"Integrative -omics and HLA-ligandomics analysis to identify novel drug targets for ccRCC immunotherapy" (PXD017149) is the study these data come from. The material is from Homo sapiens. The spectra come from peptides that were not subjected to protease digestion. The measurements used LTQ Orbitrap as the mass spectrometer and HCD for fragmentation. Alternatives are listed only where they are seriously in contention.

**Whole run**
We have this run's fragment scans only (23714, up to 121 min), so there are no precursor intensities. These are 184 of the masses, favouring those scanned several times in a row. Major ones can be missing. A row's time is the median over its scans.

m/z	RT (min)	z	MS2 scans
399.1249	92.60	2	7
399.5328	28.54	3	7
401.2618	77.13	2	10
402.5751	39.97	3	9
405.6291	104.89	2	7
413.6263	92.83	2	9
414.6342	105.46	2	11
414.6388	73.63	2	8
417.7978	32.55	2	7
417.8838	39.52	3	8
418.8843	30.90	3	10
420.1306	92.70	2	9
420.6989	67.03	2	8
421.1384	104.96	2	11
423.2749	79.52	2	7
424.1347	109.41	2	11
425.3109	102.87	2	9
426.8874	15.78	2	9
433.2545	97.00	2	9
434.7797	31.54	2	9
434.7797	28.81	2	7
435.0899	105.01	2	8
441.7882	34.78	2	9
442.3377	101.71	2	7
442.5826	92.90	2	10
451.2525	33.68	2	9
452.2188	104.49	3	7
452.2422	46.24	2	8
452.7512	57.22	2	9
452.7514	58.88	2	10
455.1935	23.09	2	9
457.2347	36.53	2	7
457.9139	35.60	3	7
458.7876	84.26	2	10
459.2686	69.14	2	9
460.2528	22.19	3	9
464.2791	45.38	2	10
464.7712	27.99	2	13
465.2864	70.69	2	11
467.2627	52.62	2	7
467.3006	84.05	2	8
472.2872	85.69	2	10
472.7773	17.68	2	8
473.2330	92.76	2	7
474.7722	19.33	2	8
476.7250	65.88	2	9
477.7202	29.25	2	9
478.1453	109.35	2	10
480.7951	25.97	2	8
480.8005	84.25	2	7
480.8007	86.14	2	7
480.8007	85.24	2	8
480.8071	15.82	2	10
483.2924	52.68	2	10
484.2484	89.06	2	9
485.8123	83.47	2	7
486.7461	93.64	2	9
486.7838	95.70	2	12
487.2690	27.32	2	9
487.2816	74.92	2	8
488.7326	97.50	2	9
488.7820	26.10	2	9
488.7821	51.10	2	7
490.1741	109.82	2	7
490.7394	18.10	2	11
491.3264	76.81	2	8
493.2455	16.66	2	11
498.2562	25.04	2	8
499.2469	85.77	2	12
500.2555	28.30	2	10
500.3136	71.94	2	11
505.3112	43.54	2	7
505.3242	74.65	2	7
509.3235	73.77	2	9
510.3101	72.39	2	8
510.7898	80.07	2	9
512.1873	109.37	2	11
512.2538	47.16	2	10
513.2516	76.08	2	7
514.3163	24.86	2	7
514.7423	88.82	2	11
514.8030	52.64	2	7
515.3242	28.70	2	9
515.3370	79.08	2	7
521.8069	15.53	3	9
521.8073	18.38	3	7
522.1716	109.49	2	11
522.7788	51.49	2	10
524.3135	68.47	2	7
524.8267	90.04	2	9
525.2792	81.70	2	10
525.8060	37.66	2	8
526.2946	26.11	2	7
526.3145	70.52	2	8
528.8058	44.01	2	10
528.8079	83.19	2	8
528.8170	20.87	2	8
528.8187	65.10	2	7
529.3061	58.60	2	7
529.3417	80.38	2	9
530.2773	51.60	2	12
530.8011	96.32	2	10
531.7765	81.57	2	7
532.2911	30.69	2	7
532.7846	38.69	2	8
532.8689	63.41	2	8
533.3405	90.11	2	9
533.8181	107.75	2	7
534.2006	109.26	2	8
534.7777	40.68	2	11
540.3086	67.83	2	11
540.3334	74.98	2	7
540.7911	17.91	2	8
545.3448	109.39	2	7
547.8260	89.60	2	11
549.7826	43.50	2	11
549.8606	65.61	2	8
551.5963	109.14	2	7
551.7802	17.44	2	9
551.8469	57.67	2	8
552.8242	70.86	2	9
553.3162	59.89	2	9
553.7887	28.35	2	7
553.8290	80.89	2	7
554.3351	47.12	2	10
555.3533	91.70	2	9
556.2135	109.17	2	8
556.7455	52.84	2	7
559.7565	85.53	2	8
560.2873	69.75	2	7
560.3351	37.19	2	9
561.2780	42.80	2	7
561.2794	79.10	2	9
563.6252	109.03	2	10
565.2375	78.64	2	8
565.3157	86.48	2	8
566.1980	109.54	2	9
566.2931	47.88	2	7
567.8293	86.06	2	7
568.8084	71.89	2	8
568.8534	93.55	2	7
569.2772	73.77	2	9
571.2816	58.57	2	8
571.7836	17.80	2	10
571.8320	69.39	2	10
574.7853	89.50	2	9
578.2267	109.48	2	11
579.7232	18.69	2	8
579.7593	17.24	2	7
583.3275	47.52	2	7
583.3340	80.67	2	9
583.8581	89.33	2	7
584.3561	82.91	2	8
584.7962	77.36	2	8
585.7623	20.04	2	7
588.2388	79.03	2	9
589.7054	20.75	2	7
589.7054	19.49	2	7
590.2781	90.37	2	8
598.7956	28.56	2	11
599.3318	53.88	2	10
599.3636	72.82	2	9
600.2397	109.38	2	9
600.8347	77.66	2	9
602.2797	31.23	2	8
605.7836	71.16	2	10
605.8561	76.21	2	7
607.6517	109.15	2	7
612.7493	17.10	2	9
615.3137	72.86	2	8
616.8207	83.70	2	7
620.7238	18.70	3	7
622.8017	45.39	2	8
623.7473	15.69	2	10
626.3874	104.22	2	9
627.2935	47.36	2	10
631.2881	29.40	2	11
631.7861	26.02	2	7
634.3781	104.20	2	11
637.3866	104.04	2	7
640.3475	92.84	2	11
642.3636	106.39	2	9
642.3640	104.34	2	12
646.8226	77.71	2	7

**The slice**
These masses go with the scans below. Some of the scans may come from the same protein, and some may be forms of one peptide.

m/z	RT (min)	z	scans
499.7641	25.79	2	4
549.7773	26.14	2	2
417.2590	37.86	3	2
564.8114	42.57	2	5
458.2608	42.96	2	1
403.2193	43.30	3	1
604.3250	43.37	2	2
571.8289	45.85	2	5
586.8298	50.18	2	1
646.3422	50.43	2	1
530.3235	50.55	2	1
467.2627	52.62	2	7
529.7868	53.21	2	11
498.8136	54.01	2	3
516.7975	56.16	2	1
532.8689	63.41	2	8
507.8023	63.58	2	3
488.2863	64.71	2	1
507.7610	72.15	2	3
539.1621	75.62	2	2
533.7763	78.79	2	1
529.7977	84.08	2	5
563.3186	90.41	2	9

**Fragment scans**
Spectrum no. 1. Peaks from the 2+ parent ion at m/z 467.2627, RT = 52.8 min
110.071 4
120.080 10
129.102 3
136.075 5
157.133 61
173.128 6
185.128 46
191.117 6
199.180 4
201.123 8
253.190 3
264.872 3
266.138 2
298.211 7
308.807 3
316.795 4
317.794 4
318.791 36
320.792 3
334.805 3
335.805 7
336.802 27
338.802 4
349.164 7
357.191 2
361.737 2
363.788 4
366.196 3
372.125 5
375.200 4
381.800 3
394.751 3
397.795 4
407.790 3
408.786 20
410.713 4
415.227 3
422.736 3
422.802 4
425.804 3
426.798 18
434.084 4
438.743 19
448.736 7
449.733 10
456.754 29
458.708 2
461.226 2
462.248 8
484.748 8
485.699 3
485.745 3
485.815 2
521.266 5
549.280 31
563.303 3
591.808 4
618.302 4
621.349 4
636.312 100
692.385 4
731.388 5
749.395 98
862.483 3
Suggested sequence: ALLSSLARC [confident]
From: Multiple inositol polyphosphate phosphatase 1 (MINPP1, Q9UNW1)
Fragment ions:
- y6, 636.31
- y7, 749.40
- a2, 157.13
- b2, 185.13
- y5, 549.28
- y4, 462.25
- internal LS, 201.12
- y3, 349.16
- b3, 298.21
- internal LS-CO, 173.13
- y7-H2O, 731.39
- y6-H2O, 618.30
- y7++, 375.20
- y7-H2O++, 366.20
- y8-H2O++, 422.74
- y8, 862.48
- y5-H2O++, 266.14

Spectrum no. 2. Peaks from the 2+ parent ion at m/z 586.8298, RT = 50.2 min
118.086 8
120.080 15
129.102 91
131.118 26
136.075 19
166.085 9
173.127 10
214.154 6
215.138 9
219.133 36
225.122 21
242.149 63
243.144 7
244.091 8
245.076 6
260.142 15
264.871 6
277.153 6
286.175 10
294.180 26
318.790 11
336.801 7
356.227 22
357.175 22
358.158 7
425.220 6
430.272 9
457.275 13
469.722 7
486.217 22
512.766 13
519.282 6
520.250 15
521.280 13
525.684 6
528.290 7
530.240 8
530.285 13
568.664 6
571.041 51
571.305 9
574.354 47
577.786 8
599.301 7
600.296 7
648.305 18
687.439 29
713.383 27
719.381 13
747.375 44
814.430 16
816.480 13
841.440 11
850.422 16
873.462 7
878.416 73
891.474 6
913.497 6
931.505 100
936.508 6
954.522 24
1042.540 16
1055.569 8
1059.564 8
Suggested sequence: IQDELGGKITV [confident]
From: Regulator of microtubule dynamics protein 2 (RMDN2, Q96LZ7)
Fragment ions:
- y9, 931.51
- b2, 242.15
- y6, 574.35
- y2, 219.13
- y7, 687.44
- b9, 954.52
- internal LGGK, 356.23
- b4, 486.22
- b3, 357.18
- b2-NH3, 225.12
- y10-NH3, 1042.54
- y10-H2O++, 521.28
- y10++, 530.29
- y8, 816.48
- b8, 841.44
- a5, 571.31
- internal IT, 215.14
- y10, 1059.56
- internal QD, 244.09
- y1, 118.09
- b10, 1055.57
- internal DEL, 358.16
- b10++, 528.29
- b5, 599.30
- internal GGK, 243.14
- a2, 214.15
- b10-H2O++, 519.28
- b9-H2O, 936.51
- internal DE, 245.08
- y9-H2O, 913.50

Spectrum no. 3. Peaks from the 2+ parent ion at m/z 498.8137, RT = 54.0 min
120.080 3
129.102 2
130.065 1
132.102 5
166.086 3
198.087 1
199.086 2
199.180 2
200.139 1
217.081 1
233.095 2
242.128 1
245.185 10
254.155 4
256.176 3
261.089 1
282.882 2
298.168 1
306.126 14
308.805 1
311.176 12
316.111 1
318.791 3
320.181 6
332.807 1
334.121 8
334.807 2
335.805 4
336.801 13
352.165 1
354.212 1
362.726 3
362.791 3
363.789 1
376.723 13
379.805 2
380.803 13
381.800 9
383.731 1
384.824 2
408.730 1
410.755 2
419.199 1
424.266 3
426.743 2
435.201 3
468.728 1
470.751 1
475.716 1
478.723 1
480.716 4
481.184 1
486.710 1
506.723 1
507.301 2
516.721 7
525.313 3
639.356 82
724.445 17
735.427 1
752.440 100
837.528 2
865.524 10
Suggested sequence: RVPATNLIL [confident]
From: Acyl-CoA dehydrogenase family member 11 (ACAD11, Q709F0)
Fragment ions:
- b7, 752.44
- b6, 639.36
- a7, 724.45
- b7++, 376.72
- b6-H2O++, 311.18
- b8, 865.52
- y2, 245.19
- b6++, 320.18
- y1, 132.10
- b5-H2O++, 254.16
- b4, 424.27
- b5, 525.31
- b2, 256.18
- a8, 837.53
- b5-H2O, 507.30

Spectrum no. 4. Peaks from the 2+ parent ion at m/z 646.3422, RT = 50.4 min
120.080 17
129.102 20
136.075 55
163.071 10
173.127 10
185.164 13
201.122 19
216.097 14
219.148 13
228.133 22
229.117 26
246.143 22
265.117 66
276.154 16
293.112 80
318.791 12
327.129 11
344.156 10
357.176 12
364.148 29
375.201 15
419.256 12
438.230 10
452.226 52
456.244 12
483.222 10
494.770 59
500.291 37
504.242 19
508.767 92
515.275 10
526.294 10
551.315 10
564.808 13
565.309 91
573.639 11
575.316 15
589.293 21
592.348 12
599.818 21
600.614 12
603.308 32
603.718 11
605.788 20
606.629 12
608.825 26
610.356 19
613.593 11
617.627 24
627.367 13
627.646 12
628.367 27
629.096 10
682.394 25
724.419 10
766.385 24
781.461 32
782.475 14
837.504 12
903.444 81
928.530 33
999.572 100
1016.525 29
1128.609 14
Suggested sequence: YEAFVRHILSG [confident]
From: Myosin light polypeptide 6 (MYL6, P60660)
Fragment ions:
- y9, 999.57
- b8++, 508.77
- b9++, 565.31
- b7, 903.44
- b2, 293.11
- a2, 265.12
- imm(Y), 136.08
- b7++, 452.23
- y9++, 500.29
- y8, 928.53
- y7, 781.46
- b3, 364.15
- b8, 1016.53
- b10++, 608.83
- y6, 682.39
- b6, 766.39
- b10-H2O++, 599.82
- internal LS, 201.12
- imm(F), 120.08
- y3, 276.15
- y10, 1128.61
- y10++, 564.81
- y5, 526.29
- internal LS-CO, 173.13
- y2, 163.07

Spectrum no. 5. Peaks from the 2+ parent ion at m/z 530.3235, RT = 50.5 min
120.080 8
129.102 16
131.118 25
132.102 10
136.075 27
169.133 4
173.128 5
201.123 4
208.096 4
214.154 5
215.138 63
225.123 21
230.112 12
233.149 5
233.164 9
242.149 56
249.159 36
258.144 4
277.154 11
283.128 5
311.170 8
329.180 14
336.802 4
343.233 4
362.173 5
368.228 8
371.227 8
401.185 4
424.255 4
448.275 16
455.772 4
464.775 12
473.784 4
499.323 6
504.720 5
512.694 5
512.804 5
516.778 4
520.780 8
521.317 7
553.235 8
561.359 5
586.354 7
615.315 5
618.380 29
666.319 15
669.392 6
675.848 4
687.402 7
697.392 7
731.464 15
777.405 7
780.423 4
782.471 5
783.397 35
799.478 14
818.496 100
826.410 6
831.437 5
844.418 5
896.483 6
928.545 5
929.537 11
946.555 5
Suggested sequence: LQSLGLKSTL [confident]
From: Major vault protein (MVP, Q14764)
Fragment ions:
- y8, 818.50
- y2-H2O, 215.14
- b2, 242.15
- y6, 618.38
- b2-NH3, 225.12
- y4, 448.28
- y7, 731.46
- b3, 329.18
- b9++, 464.78
- y1, 132.10
- internal SLGL, 371.23
- b3-H2O, 311.17
- parent-H2O++, 521.32
- y2, 233.15
- b9, 928.55
- internal SL-CO, 173.13
- y5, 561.36
- y9, 946.56
- a2, 214.15
- internal SLG, 258.14
- b4-H2O, 424.26
- y9++, 473.78
- internal SL, 201.12
- b9-H2O++, 455.77

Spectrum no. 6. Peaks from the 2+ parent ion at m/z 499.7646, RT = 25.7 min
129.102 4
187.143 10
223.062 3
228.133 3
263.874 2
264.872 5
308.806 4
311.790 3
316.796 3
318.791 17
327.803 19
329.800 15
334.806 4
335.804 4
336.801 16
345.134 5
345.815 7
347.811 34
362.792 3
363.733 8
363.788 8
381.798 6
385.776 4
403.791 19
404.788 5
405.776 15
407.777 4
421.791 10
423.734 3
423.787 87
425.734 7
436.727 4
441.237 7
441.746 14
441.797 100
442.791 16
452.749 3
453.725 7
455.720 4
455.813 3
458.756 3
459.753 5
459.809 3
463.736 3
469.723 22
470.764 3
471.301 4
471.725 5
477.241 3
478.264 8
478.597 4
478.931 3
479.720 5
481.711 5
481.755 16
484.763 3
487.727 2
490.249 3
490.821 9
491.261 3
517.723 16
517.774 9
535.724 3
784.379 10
Suggested sequence: not identified

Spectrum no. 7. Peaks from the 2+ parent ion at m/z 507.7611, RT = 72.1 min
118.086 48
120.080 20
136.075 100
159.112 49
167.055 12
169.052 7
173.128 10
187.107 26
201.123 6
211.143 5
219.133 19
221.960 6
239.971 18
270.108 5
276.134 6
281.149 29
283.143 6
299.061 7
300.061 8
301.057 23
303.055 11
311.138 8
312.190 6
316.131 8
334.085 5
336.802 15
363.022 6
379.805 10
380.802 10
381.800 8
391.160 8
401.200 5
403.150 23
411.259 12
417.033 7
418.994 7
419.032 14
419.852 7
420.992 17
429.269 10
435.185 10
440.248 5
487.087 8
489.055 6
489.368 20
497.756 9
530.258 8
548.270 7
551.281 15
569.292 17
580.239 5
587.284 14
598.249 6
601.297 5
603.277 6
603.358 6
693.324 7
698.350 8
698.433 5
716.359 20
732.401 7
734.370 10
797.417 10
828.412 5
Suggested sequence: SVIGTEFYV [fairly confident]
From: Acyl-CoA dehydrogenase family member 11 (ACAD11, Q709F0)
Fragment ions:
- imm(Y), 136.08
- a2, 159.11
- y1, 118.09
- y2, 281.15
- b2, 187.11
- b7-H2O, 716.36
- imm(F), 120.08
- b6-H2O, 569.29
- internal GTEF, 435.19
- b7, 734.37
- y7, 828.41
- b5-H2O, 440.25
- internal IGTE, 401.20

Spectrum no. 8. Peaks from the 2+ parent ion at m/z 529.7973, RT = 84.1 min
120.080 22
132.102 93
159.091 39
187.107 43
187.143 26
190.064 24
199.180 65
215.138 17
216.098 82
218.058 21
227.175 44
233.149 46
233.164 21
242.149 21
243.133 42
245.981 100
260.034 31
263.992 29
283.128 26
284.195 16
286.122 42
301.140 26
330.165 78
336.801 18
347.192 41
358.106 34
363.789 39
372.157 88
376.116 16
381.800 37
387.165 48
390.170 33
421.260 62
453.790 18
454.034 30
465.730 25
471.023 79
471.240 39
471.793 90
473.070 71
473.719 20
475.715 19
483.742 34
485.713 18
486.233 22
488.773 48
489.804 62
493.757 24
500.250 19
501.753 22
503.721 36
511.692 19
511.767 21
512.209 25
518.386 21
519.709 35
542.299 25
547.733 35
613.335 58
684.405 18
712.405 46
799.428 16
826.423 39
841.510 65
Suggested sequence: LLWEAVSQL [confident]
From: Disabled homolog 2-interacting protein (DAB2IP, Q5VWQ8)
Fragment ions:
- y1, 132.10
- y3-NH3, 330.17
- a2, 199.18
- b5, 613.34
- internal WEA, 387.17
- b6, 712.41
- b2, 227.18
- y2-NH3, 243.13
- y3, 347.19
- imm(W), 159.09
- b4, 542.30
- internal WEAV, 486.23
- y2-H2O, 242.15
- internal LWEA, 500.25
- a6, 684.41
- b7, 799.43

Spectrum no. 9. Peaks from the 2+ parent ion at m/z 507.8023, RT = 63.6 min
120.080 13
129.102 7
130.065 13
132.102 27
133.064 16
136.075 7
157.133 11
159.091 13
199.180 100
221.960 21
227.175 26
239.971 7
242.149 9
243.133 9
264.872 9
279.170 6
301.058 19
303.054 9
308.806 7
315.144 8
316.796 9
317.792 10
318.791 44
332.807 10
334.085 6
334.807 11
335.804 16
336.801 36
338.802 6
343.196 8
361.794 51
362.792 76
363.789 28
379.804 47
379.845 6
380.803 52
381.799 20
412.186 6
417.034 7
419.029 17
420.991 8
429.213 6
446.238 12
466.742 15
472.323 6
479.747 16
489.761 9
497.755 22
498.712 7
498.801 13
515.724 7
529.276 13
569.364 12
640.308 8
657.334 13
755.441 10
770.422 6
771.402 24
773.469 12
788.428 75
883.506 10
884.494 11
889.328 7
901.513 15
Suggested sequence: LIDKVWQL [confident]
From: SEC14-like protein 1 (SEC14L1, Q92503)
Fragment ions:
- a2, 199.18
- y6, 788.43
- y1, 132.10
- b2, 227.18
- y6-NH3, 771.40
- y7, 901.51
- imm(W), 159.09
- parent-H2O++, 498.80
- internal DKVW, 529.28
- b5, 569.36
- y3, 446.24
- y7-NH3, 884.49
- b6, 755.44
- b7, 883.51
- y2-H2O, 242.15
- y2-NH3, 243.13
- internal DKV, 343.20
- y3-NH3, 429.21
- y6-H2O, 770.42

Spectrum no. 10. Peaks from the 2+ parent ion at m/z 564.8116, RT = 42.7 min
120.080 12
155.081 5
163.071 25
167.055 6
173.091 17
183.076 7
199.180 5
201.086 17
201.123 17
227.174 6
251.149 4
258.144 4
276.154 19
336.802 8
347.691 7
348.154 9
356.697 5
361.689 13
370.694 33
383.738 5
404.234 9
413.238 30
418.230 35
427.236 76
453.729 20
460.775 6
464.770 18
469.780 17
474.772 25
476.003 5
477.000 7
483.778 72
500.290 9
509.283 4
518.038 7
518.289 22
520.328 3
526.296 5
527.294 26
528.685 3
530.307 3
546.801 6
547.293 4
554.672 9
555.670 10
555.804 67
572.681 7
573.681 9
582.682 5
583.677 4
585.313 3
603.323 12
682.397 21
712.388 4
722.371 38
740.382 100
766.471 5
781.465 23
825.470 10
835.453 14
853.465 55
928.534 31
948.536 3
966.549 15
Against scan 4, the neutral mass is about 163.06 Da lighter. Recurring here: that scan's y2, y3, y5, y6, y7, y8 and y9++. Shifted by that mass, divided by the ion's charge: that scan's b3 to 201.09 (b2 here), b6 to 603.32 (b5 here), b7 to 740.38 (b6 here), b7++ to 370.69 (b6++ here), b8 to 853.47 (b7 here).
Suggested sequence: EAFVRHILSG [confident]
From: Myosin light polypeptide 6 (MYL6, P60660)
Fragment ions:
- b6, 740.38
- b7++, 427.24
- b8++, 483.78
- parent-H2O++, 555.80
- b7, 853.47
- b6-H2O, 722.37
- b7-H2O++, 418.23
- b6++, 370.69
- y8, 928.53
- b9++, 527.29
- b8-H2O++, 474.77
- y2, 163.07
- y7, 781.47
- b9-H2O++, 518.29
- y6, 682.40
- y3, 276.15
- y8++, 464.77
- b2, 201.09
- a2, 173.09
- internal LS, 201.12
- b8, 966.55
- b7-H2O, 835.45
- b6-H2O++, 361.69
- b5, 603.32
- imm(F), 120.08
- a7, 825.47
- b3, 348.15
- y9++, 500.29
- b2-H2O, 183.08
- internal IL, 227.17
- y5, 526.30
- internal IL-CO, 199.18
- a6, 712.39
- y3-H2O, 258.14
- internal HI, 251.15
- b8-H2O, 948.54
- b5-H2O, 585.31

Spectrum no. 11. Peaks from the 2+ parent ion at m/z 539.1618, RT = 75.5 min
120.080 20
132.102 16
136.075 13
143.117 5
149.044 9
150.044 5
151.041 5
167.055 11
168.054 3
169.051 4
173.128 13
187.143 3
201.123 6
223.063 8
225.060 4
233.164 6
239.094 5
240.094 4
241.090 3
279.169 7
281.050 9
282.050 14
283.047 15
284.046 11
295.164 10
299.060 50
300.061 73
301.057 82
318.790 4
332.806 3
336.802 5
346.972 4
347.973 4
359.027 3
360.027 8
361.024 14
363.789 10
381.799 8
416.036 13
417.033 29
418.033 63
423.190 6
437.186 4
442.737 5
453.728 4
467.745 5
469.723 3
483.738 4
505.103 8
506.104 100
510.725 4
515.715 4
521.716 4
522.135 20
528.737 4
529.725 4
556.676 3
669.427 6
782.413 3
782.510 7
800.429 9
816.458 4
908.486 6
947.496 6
Suggested sequence: unidentified

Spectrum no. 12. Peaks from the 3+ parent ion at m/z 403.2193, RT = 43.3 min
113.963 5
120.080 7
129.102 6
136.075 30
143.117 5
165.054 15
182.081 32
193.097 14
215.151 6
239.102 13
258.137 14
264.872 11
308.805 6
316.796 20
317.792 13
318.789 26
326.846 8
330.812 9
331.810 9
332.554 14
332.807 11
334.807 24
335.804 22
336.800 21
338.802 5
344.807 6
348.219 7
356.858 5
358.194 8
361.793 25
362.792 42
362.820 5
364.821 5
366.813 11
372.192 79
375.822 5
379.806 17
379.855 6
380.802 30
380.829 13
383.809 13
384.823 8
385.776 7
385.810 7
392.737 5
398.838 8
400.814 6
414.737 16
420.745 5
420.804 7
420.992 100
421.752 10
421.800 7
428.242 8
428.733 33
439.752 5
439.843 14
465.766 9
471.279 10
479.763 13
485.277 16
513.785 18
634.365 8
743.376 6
Suggested sequence: RRSDVEILGY [confident]
From: Serine/threonine-protein kinase VRK2 (VRK2, Q86Y07)
Fragment ions:
- b6++, 372.19
- b7++, 428.73
- y1, 182.08
- imm(Y), 136.08
- b9++, 513.79
- b8++, 485.28
- b4++, 258.14
- y2, 239.10
- b6, 743.38

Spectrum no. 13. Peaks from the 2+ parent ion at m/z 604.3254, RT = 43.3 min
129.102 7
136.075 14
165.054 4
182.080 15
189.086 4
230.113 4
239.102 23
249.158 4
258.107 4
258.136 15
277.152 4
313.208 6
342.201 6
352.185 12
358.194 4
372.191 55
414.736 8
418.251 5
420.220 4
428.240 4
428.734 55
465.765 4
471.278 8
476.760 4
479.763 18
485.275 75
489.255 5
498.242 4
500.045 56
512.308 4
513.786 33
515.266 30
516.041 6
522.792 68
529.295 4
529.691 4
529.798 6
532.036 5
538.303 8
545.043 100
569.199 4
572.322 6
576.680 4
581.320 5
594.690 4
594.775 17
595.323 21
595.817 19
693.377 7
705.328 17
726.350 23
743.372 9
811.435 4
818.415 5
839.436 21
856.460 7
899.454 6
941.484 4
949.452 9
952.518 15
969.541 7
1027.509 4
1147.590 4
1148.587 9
Same neutral mass as scan 12, at another charge and at about the same time. Recurring here: that scan's b6, b6++, b7++, b8++, b9++, y1 and y2.
Suggested sequence: RRSDVEILGY [confident]
From: Serine/threonine-protein kinase VRK2 (VRK2, Q86Y07)
Fragment ions:
- b8++, 485.28
- b7++, 428.73
- b6++, 372.19
- b9++, 513.79
- b4, 515.27
- b6-NH3, 726.35
- y2, 239.10
- b7-NH3, 839.44
- y1, 182.08
- b8-NH3, 952.52
- imm(Y), 136.08
- y3, 352.19
- b6, 743.37
- b7, 856.46
- y6, 693.38
- b8, 969.54
- b2, 313.21
- internal VEI, 342.20
- b7-NH3++, 420.22
- b8-NH3++, 476.76
- b4-NH3, 498.24

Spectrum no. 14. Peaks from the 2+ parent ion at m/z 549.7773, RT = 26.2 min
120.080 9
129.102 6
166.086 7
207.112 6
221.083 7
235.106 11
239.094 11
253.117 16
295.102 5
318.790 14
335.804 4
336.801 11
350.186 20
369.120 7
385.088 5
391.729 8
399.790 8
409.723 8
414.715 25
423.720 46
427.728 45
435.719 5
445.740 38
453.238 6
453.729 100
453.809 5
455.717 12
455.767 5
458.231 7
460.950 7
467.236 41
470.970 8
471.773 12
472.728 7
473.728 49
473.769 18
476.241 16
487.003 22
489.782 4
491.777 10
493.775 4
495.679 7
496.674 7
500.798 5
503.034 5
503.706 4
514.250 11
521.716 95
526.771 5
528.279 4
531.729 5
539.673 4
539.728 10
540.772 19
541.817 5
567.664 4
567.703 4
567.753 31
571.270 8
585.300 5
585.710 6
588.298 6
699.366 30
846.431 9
Suggested sequence: GRYHGKFSF [confident]
From: Aldehyde dehydrogenase family 3 member B1 (ALDH3B1, P43353)
Fragment ions:
- b7++, 423.72
- b8++, 467.24
- b6, 699.37
- b7-H2O++, 414.72
- b6++, 350.19
- parent-H2O++, 540.77
- y2, 253.12
- b4, 514.25
- y2-H2O, 235.11
- b7, 846.43
- imm(F), 120.08
- b5, 571.27
- y1, 166.09
- b8-H2O++, 458.23
- y5, 585.30
- y4, 528.28

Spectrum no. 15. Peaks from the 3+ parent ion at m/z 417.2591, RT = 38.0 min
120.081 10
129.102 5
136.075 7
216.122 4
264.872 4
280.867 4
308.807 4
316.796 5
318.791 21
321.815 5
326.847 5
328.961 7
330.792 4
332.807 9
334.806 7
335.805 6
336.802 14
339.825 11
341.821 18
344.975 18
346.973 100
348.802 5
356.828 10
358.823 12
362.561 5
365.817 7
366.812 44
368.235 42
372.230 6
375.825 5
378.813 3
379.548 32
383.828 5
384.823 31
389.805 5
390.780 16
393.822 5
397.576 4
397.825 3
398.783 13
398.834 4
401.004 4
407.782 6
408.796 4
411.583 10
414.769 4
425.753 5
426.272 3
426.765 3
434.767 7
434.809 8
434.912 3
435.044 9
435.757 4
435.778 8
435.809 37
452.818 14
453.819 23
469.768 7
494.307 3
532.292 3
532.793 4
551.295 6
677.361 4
Suggested sequence: RRKFLNLRF [tentative]
From: Protein AHNAK2 (AHNAK2, Q8IVF2), if the peptide is right
Fragment ions:
- parent-NH3+++, 411.58
- imm(F), 120.08
- y4-NH3, 532.29

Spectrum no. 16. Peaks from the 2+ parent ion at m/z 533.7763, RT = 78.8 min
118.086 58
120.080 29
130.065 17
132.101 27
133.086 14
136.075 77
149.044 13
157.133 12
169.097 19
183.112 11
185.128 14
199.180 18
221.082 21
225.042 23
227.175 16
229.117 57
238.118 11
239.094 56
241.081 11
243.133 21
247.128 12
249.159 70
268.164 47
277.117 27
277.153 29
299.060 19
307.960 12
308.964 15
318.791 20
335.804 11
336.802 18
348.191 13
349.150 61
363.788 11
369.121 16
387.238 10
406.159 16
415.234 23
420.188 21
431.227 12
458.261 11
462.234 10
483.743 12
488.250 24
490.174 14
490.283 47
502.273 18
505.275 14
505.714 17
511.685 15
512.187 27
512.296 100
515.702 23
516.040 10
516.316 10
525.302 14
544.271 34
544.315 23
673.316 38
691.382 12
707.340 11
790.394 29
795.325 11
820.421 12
Suggested sequence: YLPAVFEEV [confident]
From: Major vault protein (MVP, Q14764)
Fragment ions:
- imm(Y), 136.08
- a2, 249.16
- y1, 118.09
- y2-H2O, 229.12
- internal PAV, 268.16
- internal PAVFEE, 673.32
- internal PAVFE, 544.27
- imm(F), 120.08
- y7, 790.39
- b2, 277.15
- internal PAVF, 415.23
- b5, 544.32
- internal FEE, 406.16
- b7, 820.42
- y2, 247.13
- b6, 691.38
- a5, 516.32

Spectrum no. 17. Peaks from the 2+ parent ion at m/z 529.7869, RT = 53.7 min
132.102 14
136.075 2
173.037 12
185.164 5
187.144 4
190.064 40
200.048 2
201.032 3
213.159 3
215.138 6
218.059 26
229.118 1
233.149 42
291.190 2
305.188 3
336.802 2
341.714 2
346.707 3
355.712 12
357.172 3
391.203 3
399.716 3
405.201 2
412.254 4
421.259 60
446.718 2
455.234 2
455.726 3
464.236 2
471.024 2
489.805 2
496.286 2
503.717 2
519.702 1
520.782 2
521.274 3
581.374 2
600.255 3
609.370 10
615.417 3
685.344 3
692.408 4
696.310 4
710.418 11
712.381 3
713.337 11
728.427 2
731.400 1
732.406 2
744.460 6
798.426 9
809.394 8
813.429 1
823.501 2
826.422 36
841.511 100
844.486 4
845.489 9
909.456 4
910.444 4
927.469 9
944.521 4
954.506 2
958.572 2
Suggested sequence: NCPERIITL [confident]
From: Poly(rC)-binding protein 1 (PCBP1, Q15365) (or a close relative)
Fragment ions:
- y7, 841.51
- y7++, 421.26
- y2, 233.15
- a2, 190.06
- b7, 826.42
- b2, 218.06
- y1, 132.10
- internal PERIIT, 710.42
- b6, 713.34
- internal PERII, 609.37
- b8, 927.47
- a7, 798.43
- b7-NH3, 809.39
- y2-H2O, 215.14
- y6, 744.46
- y8, 944.52
- b6-NH3, 696.31
- b8-H2O, 909.46
- y7-H2O++, 412.25
- b8-NH3, 910.44
- b2-NH3, 201.03
- b5, 600.26
- b8-NH3++, 455.73
- a6, 685.34
- y5, 615.42
- b6++, 357.17
- parent-NH3++, 521.27
- internal PERI, 496.29
- parent-H2O++, 520.78
- y7-H2O, 823.50
- b7-NH3++, 405.20
- b2-H2O, 200.05
- b8++, 464.24
- b8-H2O++, 455.23

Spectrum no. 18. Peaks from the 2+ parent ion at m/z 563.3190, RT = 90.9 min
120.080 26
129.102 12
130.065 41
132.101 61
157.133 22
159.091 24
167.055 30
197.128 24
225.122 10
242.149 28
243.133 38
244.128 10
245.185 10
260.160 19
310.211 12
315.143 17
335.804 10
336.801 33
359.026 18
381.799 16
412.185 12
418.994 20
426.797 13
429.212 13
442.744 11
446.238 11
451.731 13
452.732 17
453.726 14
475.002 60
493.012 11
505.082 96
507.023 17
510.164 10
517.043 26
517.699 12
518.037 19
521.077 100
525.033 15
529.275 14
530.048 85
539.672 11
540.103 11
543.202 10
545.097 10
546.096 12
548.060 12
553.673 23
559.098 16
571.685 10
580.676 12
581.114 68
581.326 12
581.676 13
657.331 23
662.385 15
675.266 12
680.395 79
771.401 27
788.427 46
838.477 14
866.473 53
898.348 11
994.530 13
Compared with scan 9, the neutral mass is about 111.03 Da heavier. Shared peaks include scan 9's y1, y3 and y6. Shifted by that mass: that scan's b5 to 680.40 (b6 here), b6 to 866.47 (b7 here), b7 to 994.53 (b8 here).
Suggested sequence: [-17.0265]-QLIDKVWQL [confident]
From: SEC14-like protein 1 (SEC14L1, Q92503)
Fragment ions:
- b6, 680.40
- y1, 132.10
- b7, 866.47
- y6, 788.43
- y2-NH3, 243.13
- y2-H2O, 242.15
- y6-NH3, 771.40
- a2, 197.13
- imm(W), 159.09
- y2, 260.16
- b6-H2O, 662.39
- a7, 838.48
- internal DKVW, 529.28
- y3-NH3, 429.21
- b8, 994.53
- b5, 581.33
- a3, 310.21
- y3, 446.24
- y7-NH3++, 442.74
- b2, 225.12

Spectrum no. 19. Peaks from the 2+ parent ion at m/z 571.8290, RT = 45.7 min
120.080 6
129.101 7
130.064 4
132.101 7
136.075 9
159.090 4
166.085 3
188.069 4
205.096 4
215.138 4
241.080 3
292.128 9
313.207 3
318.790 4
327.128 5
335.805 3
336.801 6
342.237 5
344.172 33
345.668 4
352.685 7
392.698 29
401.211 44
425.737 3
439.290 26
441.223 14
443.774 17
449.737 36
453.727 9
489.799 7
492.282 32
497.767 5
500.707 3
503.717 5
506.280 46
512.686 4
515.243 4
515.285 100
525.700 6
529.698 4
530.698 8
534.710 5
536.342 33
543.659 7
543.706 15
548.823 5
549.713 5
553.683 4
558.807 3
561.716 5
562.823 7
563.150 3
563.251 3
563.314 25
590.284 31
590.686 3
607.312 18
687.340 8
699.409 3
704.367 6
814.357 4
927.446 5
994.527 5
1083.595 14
Suggested sequence: RRMYPPPLI [confident]
From: WW domain binding protein VOPP1 (VOPP1, Q96AW1)
Fragment ions:
- b8++, 506.28
- b6++, 401.21
- b7++, 449.74
- y5, 536.34
- b5-NH3++, 344.17
- b4-NH3, 590.28
- b6-NH3++, 392.70
- y4, 439.29
- parent-NH3++, 563.31
- b4, 607.31
- b7-NH3++, 441.22
- imm(Y), 136.08
- b5-NH3, 687.34
- y1, 132.10
- parent-H2O++, 562.82
- b5++, 352.69
- b5, 704.37
- b8-NH3++, 497.77
- b8-NH3, 994.53
- y3, 342.24
- y6, 699.41
- b2, 313.21

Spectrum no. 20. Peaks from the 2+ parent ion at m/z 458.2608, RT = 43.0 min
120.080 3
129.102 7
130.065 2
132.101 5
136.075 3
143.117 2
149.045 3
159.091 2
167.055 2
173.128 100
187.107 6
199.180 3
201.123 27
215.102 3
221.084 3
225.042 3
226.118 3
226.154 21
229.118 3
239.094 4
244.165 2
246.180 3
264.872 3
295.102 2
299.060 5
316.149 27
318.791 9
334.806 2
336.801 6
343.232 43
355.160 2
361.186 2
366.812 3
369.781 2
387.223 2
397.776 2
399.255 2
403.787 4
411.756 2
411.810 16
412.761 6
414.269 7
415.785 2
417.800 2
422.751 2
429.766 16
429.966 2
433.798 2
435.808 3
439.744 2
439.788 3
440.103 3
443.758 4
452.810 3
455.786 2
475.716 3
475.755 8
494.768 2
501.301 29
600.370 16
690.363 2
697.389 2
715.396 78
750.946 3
Suggested sequence: SLDVSAPKV [confident]
From: Protein AHNAK2 (AHNAK2, Q8IVF2)
Fragment ions:
- a2, 173.13
- y7, 715.40
- y3, 343.23
- y5, 501.30
- b3, 316.15
- b2, 201.12
- internal PK, 226.15
- y6, 600.37
- y4, 414.27
- internal VS, 187.11
- y2, 246.18
- internal LD, 229.12
- internal DV, 215.10
- y7-H2O, 697.39

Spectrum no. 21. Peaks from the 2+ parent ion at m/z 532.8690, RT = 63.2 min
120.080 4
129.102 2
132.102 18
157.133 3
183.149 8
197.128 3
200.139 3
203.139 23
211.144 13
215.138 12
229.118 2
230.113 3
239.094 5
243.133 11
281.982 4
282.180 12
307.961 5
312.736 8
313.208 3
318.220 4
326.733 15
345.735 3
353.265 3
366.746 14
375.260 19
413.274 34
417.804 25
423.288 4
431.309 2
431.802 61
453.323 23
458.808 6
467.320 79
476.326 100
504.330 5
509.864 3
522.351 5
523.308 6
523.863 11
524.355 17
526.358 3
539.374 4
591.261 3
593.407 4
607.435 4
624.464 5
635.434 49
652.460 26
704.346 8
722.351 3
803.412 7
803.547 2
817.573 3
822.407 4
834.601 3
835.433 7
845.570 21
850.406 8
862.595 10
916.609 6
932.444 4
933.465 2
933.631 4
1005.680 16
Suggested sequence: RRLLIPLAL [confident]
From: Retinoic acid receptor responder protein 2 (RARRES2, Q99969)
Fragment ions:
- b8++, 467.32
- b7++, 431.80
- b5-NH3, 635.43
- y4, 413.27
- b5, 652.46
- y2, 203.14
- b7-NH3, 845.57
- b6++, 375.26
- y1, 132.10
- parent-NH3++, 524.36
- b5++, 326.73
- b6-NH3++, 366.75
- internal IP, 211.14
- internal PLA, 282.18
- parent-H2O++, 523.86
- b7, 862.60
- internal IP-CO, 183.15
- b8-NH3, 916.61
- b8-NH3++, 458.81
- b4-NH3, 522.35
- a5, 624.46
- b7-NH3++, 423.29
- b8, 933.63
- b4, 539.37
- b5-NH3++, 318.22
- y5, 526.36
- b2, 313.21
- a7, 834.60

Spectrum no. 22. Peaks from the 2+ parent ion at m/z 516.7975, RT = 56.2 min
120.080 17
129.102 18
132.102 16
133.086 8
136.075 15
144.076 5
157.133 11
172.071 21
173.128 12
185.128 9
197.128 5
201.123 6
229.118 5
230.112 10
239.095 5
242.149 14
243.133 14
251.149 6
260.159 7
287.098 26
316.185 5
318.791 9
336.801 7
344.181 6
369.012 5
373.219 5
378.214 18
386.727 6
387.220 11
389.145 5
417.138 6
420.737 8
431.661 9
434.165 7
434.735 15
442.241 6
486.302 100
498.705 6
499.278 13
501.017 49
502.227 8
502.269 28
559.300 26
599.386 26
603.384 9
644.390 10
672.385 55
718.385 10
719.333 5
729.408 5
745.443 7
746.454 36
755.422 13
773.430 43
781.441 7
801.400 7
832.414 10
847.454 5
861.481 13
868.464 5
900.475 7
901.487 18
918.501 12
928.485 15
Suggested sequence: RLMSALTQL [confident]
From: Disabled homolog 2-interacting protein (DAB2IP, Q5VWQ8)
Fragment ions:
- b6, 672.39
- b7, 773.43
- b5, 559.30
- b8, 901.49
- b7-H2O++, 378.21
- y1, 132.10
- y2-H2O, 242.15
- y2-NH3, 243.13
- b7-H2O, 755.42
- b7++, 387.22
- a6, 644.39
- y2, 260.16
- y3-NH3, 344.18
- b8-H2O++, 442.24

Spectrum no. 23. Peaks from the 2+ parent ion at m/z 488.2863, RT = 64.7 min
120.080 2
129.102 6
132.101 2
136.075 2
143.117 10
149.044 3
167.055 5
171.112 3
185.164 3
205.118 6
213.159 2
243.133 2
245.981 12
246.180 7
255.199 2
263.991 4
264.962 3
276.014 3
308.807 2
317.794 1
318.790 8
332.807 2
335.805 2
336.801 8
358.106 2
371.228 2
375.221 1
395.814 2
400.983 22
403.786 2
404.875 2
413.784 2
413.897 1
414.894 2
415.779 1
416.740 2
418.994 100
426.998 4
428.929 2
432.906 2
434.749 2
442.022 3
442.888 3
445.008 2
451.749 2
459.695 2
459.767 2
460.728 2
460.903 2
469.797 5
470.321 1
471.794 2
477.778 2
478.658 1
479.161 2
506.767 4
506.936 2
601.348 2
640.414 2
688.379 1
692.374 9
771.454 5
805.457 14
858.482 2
Suggested sequence: GIISRLMSV [confident]
From: Disabled homolog 2-interacting protein (DAB2IP, Q5VWQ8)
Fragment ions:
- y7, 805.46
- a2, 143.12
- y6, 692.37
- y2, 205.12
- b7, 771.45
- b2, 171.11
- b4, 371.23
- b8, 858.48
- b6, 640.41

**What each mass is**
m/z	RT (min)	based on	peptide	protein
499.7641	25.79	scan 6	unknown	-
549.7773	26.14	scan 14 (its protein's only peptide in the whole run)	GRYHGKFSF	ALDH3B1 (rests on one peptide)
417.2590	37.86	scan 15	RRKFLNLRF (uncertain)	AHNAK2, if the peptide is right
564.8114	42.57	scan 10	EAFVRHILSG	MYL6
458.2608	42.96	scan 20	SLDVSAPKV	AHNAK2
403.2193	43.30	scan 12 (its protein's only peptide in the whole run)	RRSDVEILGY	VRK2 (rests on one peptide)
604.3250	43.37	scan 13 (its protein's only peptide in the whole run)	RRSDVEILGY	VRK2 (rests on one peptide)
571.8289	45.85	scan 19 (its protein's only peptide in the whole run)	RRMYPPPLI	VOPP1 (rests on one peptide)
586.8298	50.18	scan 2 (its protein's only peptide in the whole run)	IQDELGGKITV	RMDN2 (rests on one peptide)
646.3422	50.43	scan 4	YEAFVRHILSG	MYL6
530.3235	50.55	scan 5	LQSLGLKSTL	MVP
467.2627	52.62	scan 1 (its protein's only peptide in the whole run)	ALLSSLARC	MINPP1 (rests on one peptide)
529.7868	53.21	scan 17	NCPERIITL	PCBP1 (or a close relative)
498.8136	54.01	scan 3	RVPATNLIL	ACAD11
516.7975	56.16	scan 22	RLMSALTQL	DAB2IP
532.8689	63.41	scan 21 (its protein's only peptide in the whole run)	RRLLIPLAL	RARRES2 (rests on one peptide)
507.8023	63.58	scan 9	LIDKVWQL	SEC14L1
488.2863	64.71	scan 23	GIISRLMSV	DAB2IP
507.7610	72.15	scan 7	SVIGTEFYV	ACAD11
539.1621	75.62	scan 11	unknown	-
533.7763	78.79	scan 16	YLPAVFEEV	MVP
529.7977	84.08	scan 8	LLWEAVSQL	DAB2IP
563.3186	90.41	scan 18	[-17.0265]-QLIDKVWQL	SEC14L1

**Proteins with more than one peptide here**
- Scans 3 and 7: 2 peptides of Acyl-CoA dehydrogenase family member 11 (ACAD11, Q709F0). These scans cover residues 112-120 and 607-615 of its 780 residues.
- Scans 4 and 10: 2 peptides of Myosin light polypeptide 6 (MYL6, P60660). These scans cover residues 141-151 of its 151 residues.
- Scans 5 and 16: 2 peptides of Major vault protein (MVP, Q14764). These scans cover residues 204-212 and 822-831 of its 893 residues.
- Scans 8, 22 and 23: 3 peptides of Disabled homolog 2-interacting protein (DAB2IP, Q5VWQ8). These scans cover residues 623-631, 1101-1109 and 1147-1155 of its 1189 residues.
- Scans 9 and 18: 2 peptides of SEC14-like protein 1 (SEC14L1, Q92503). These scans cover residues 593-601 of its 715 residues.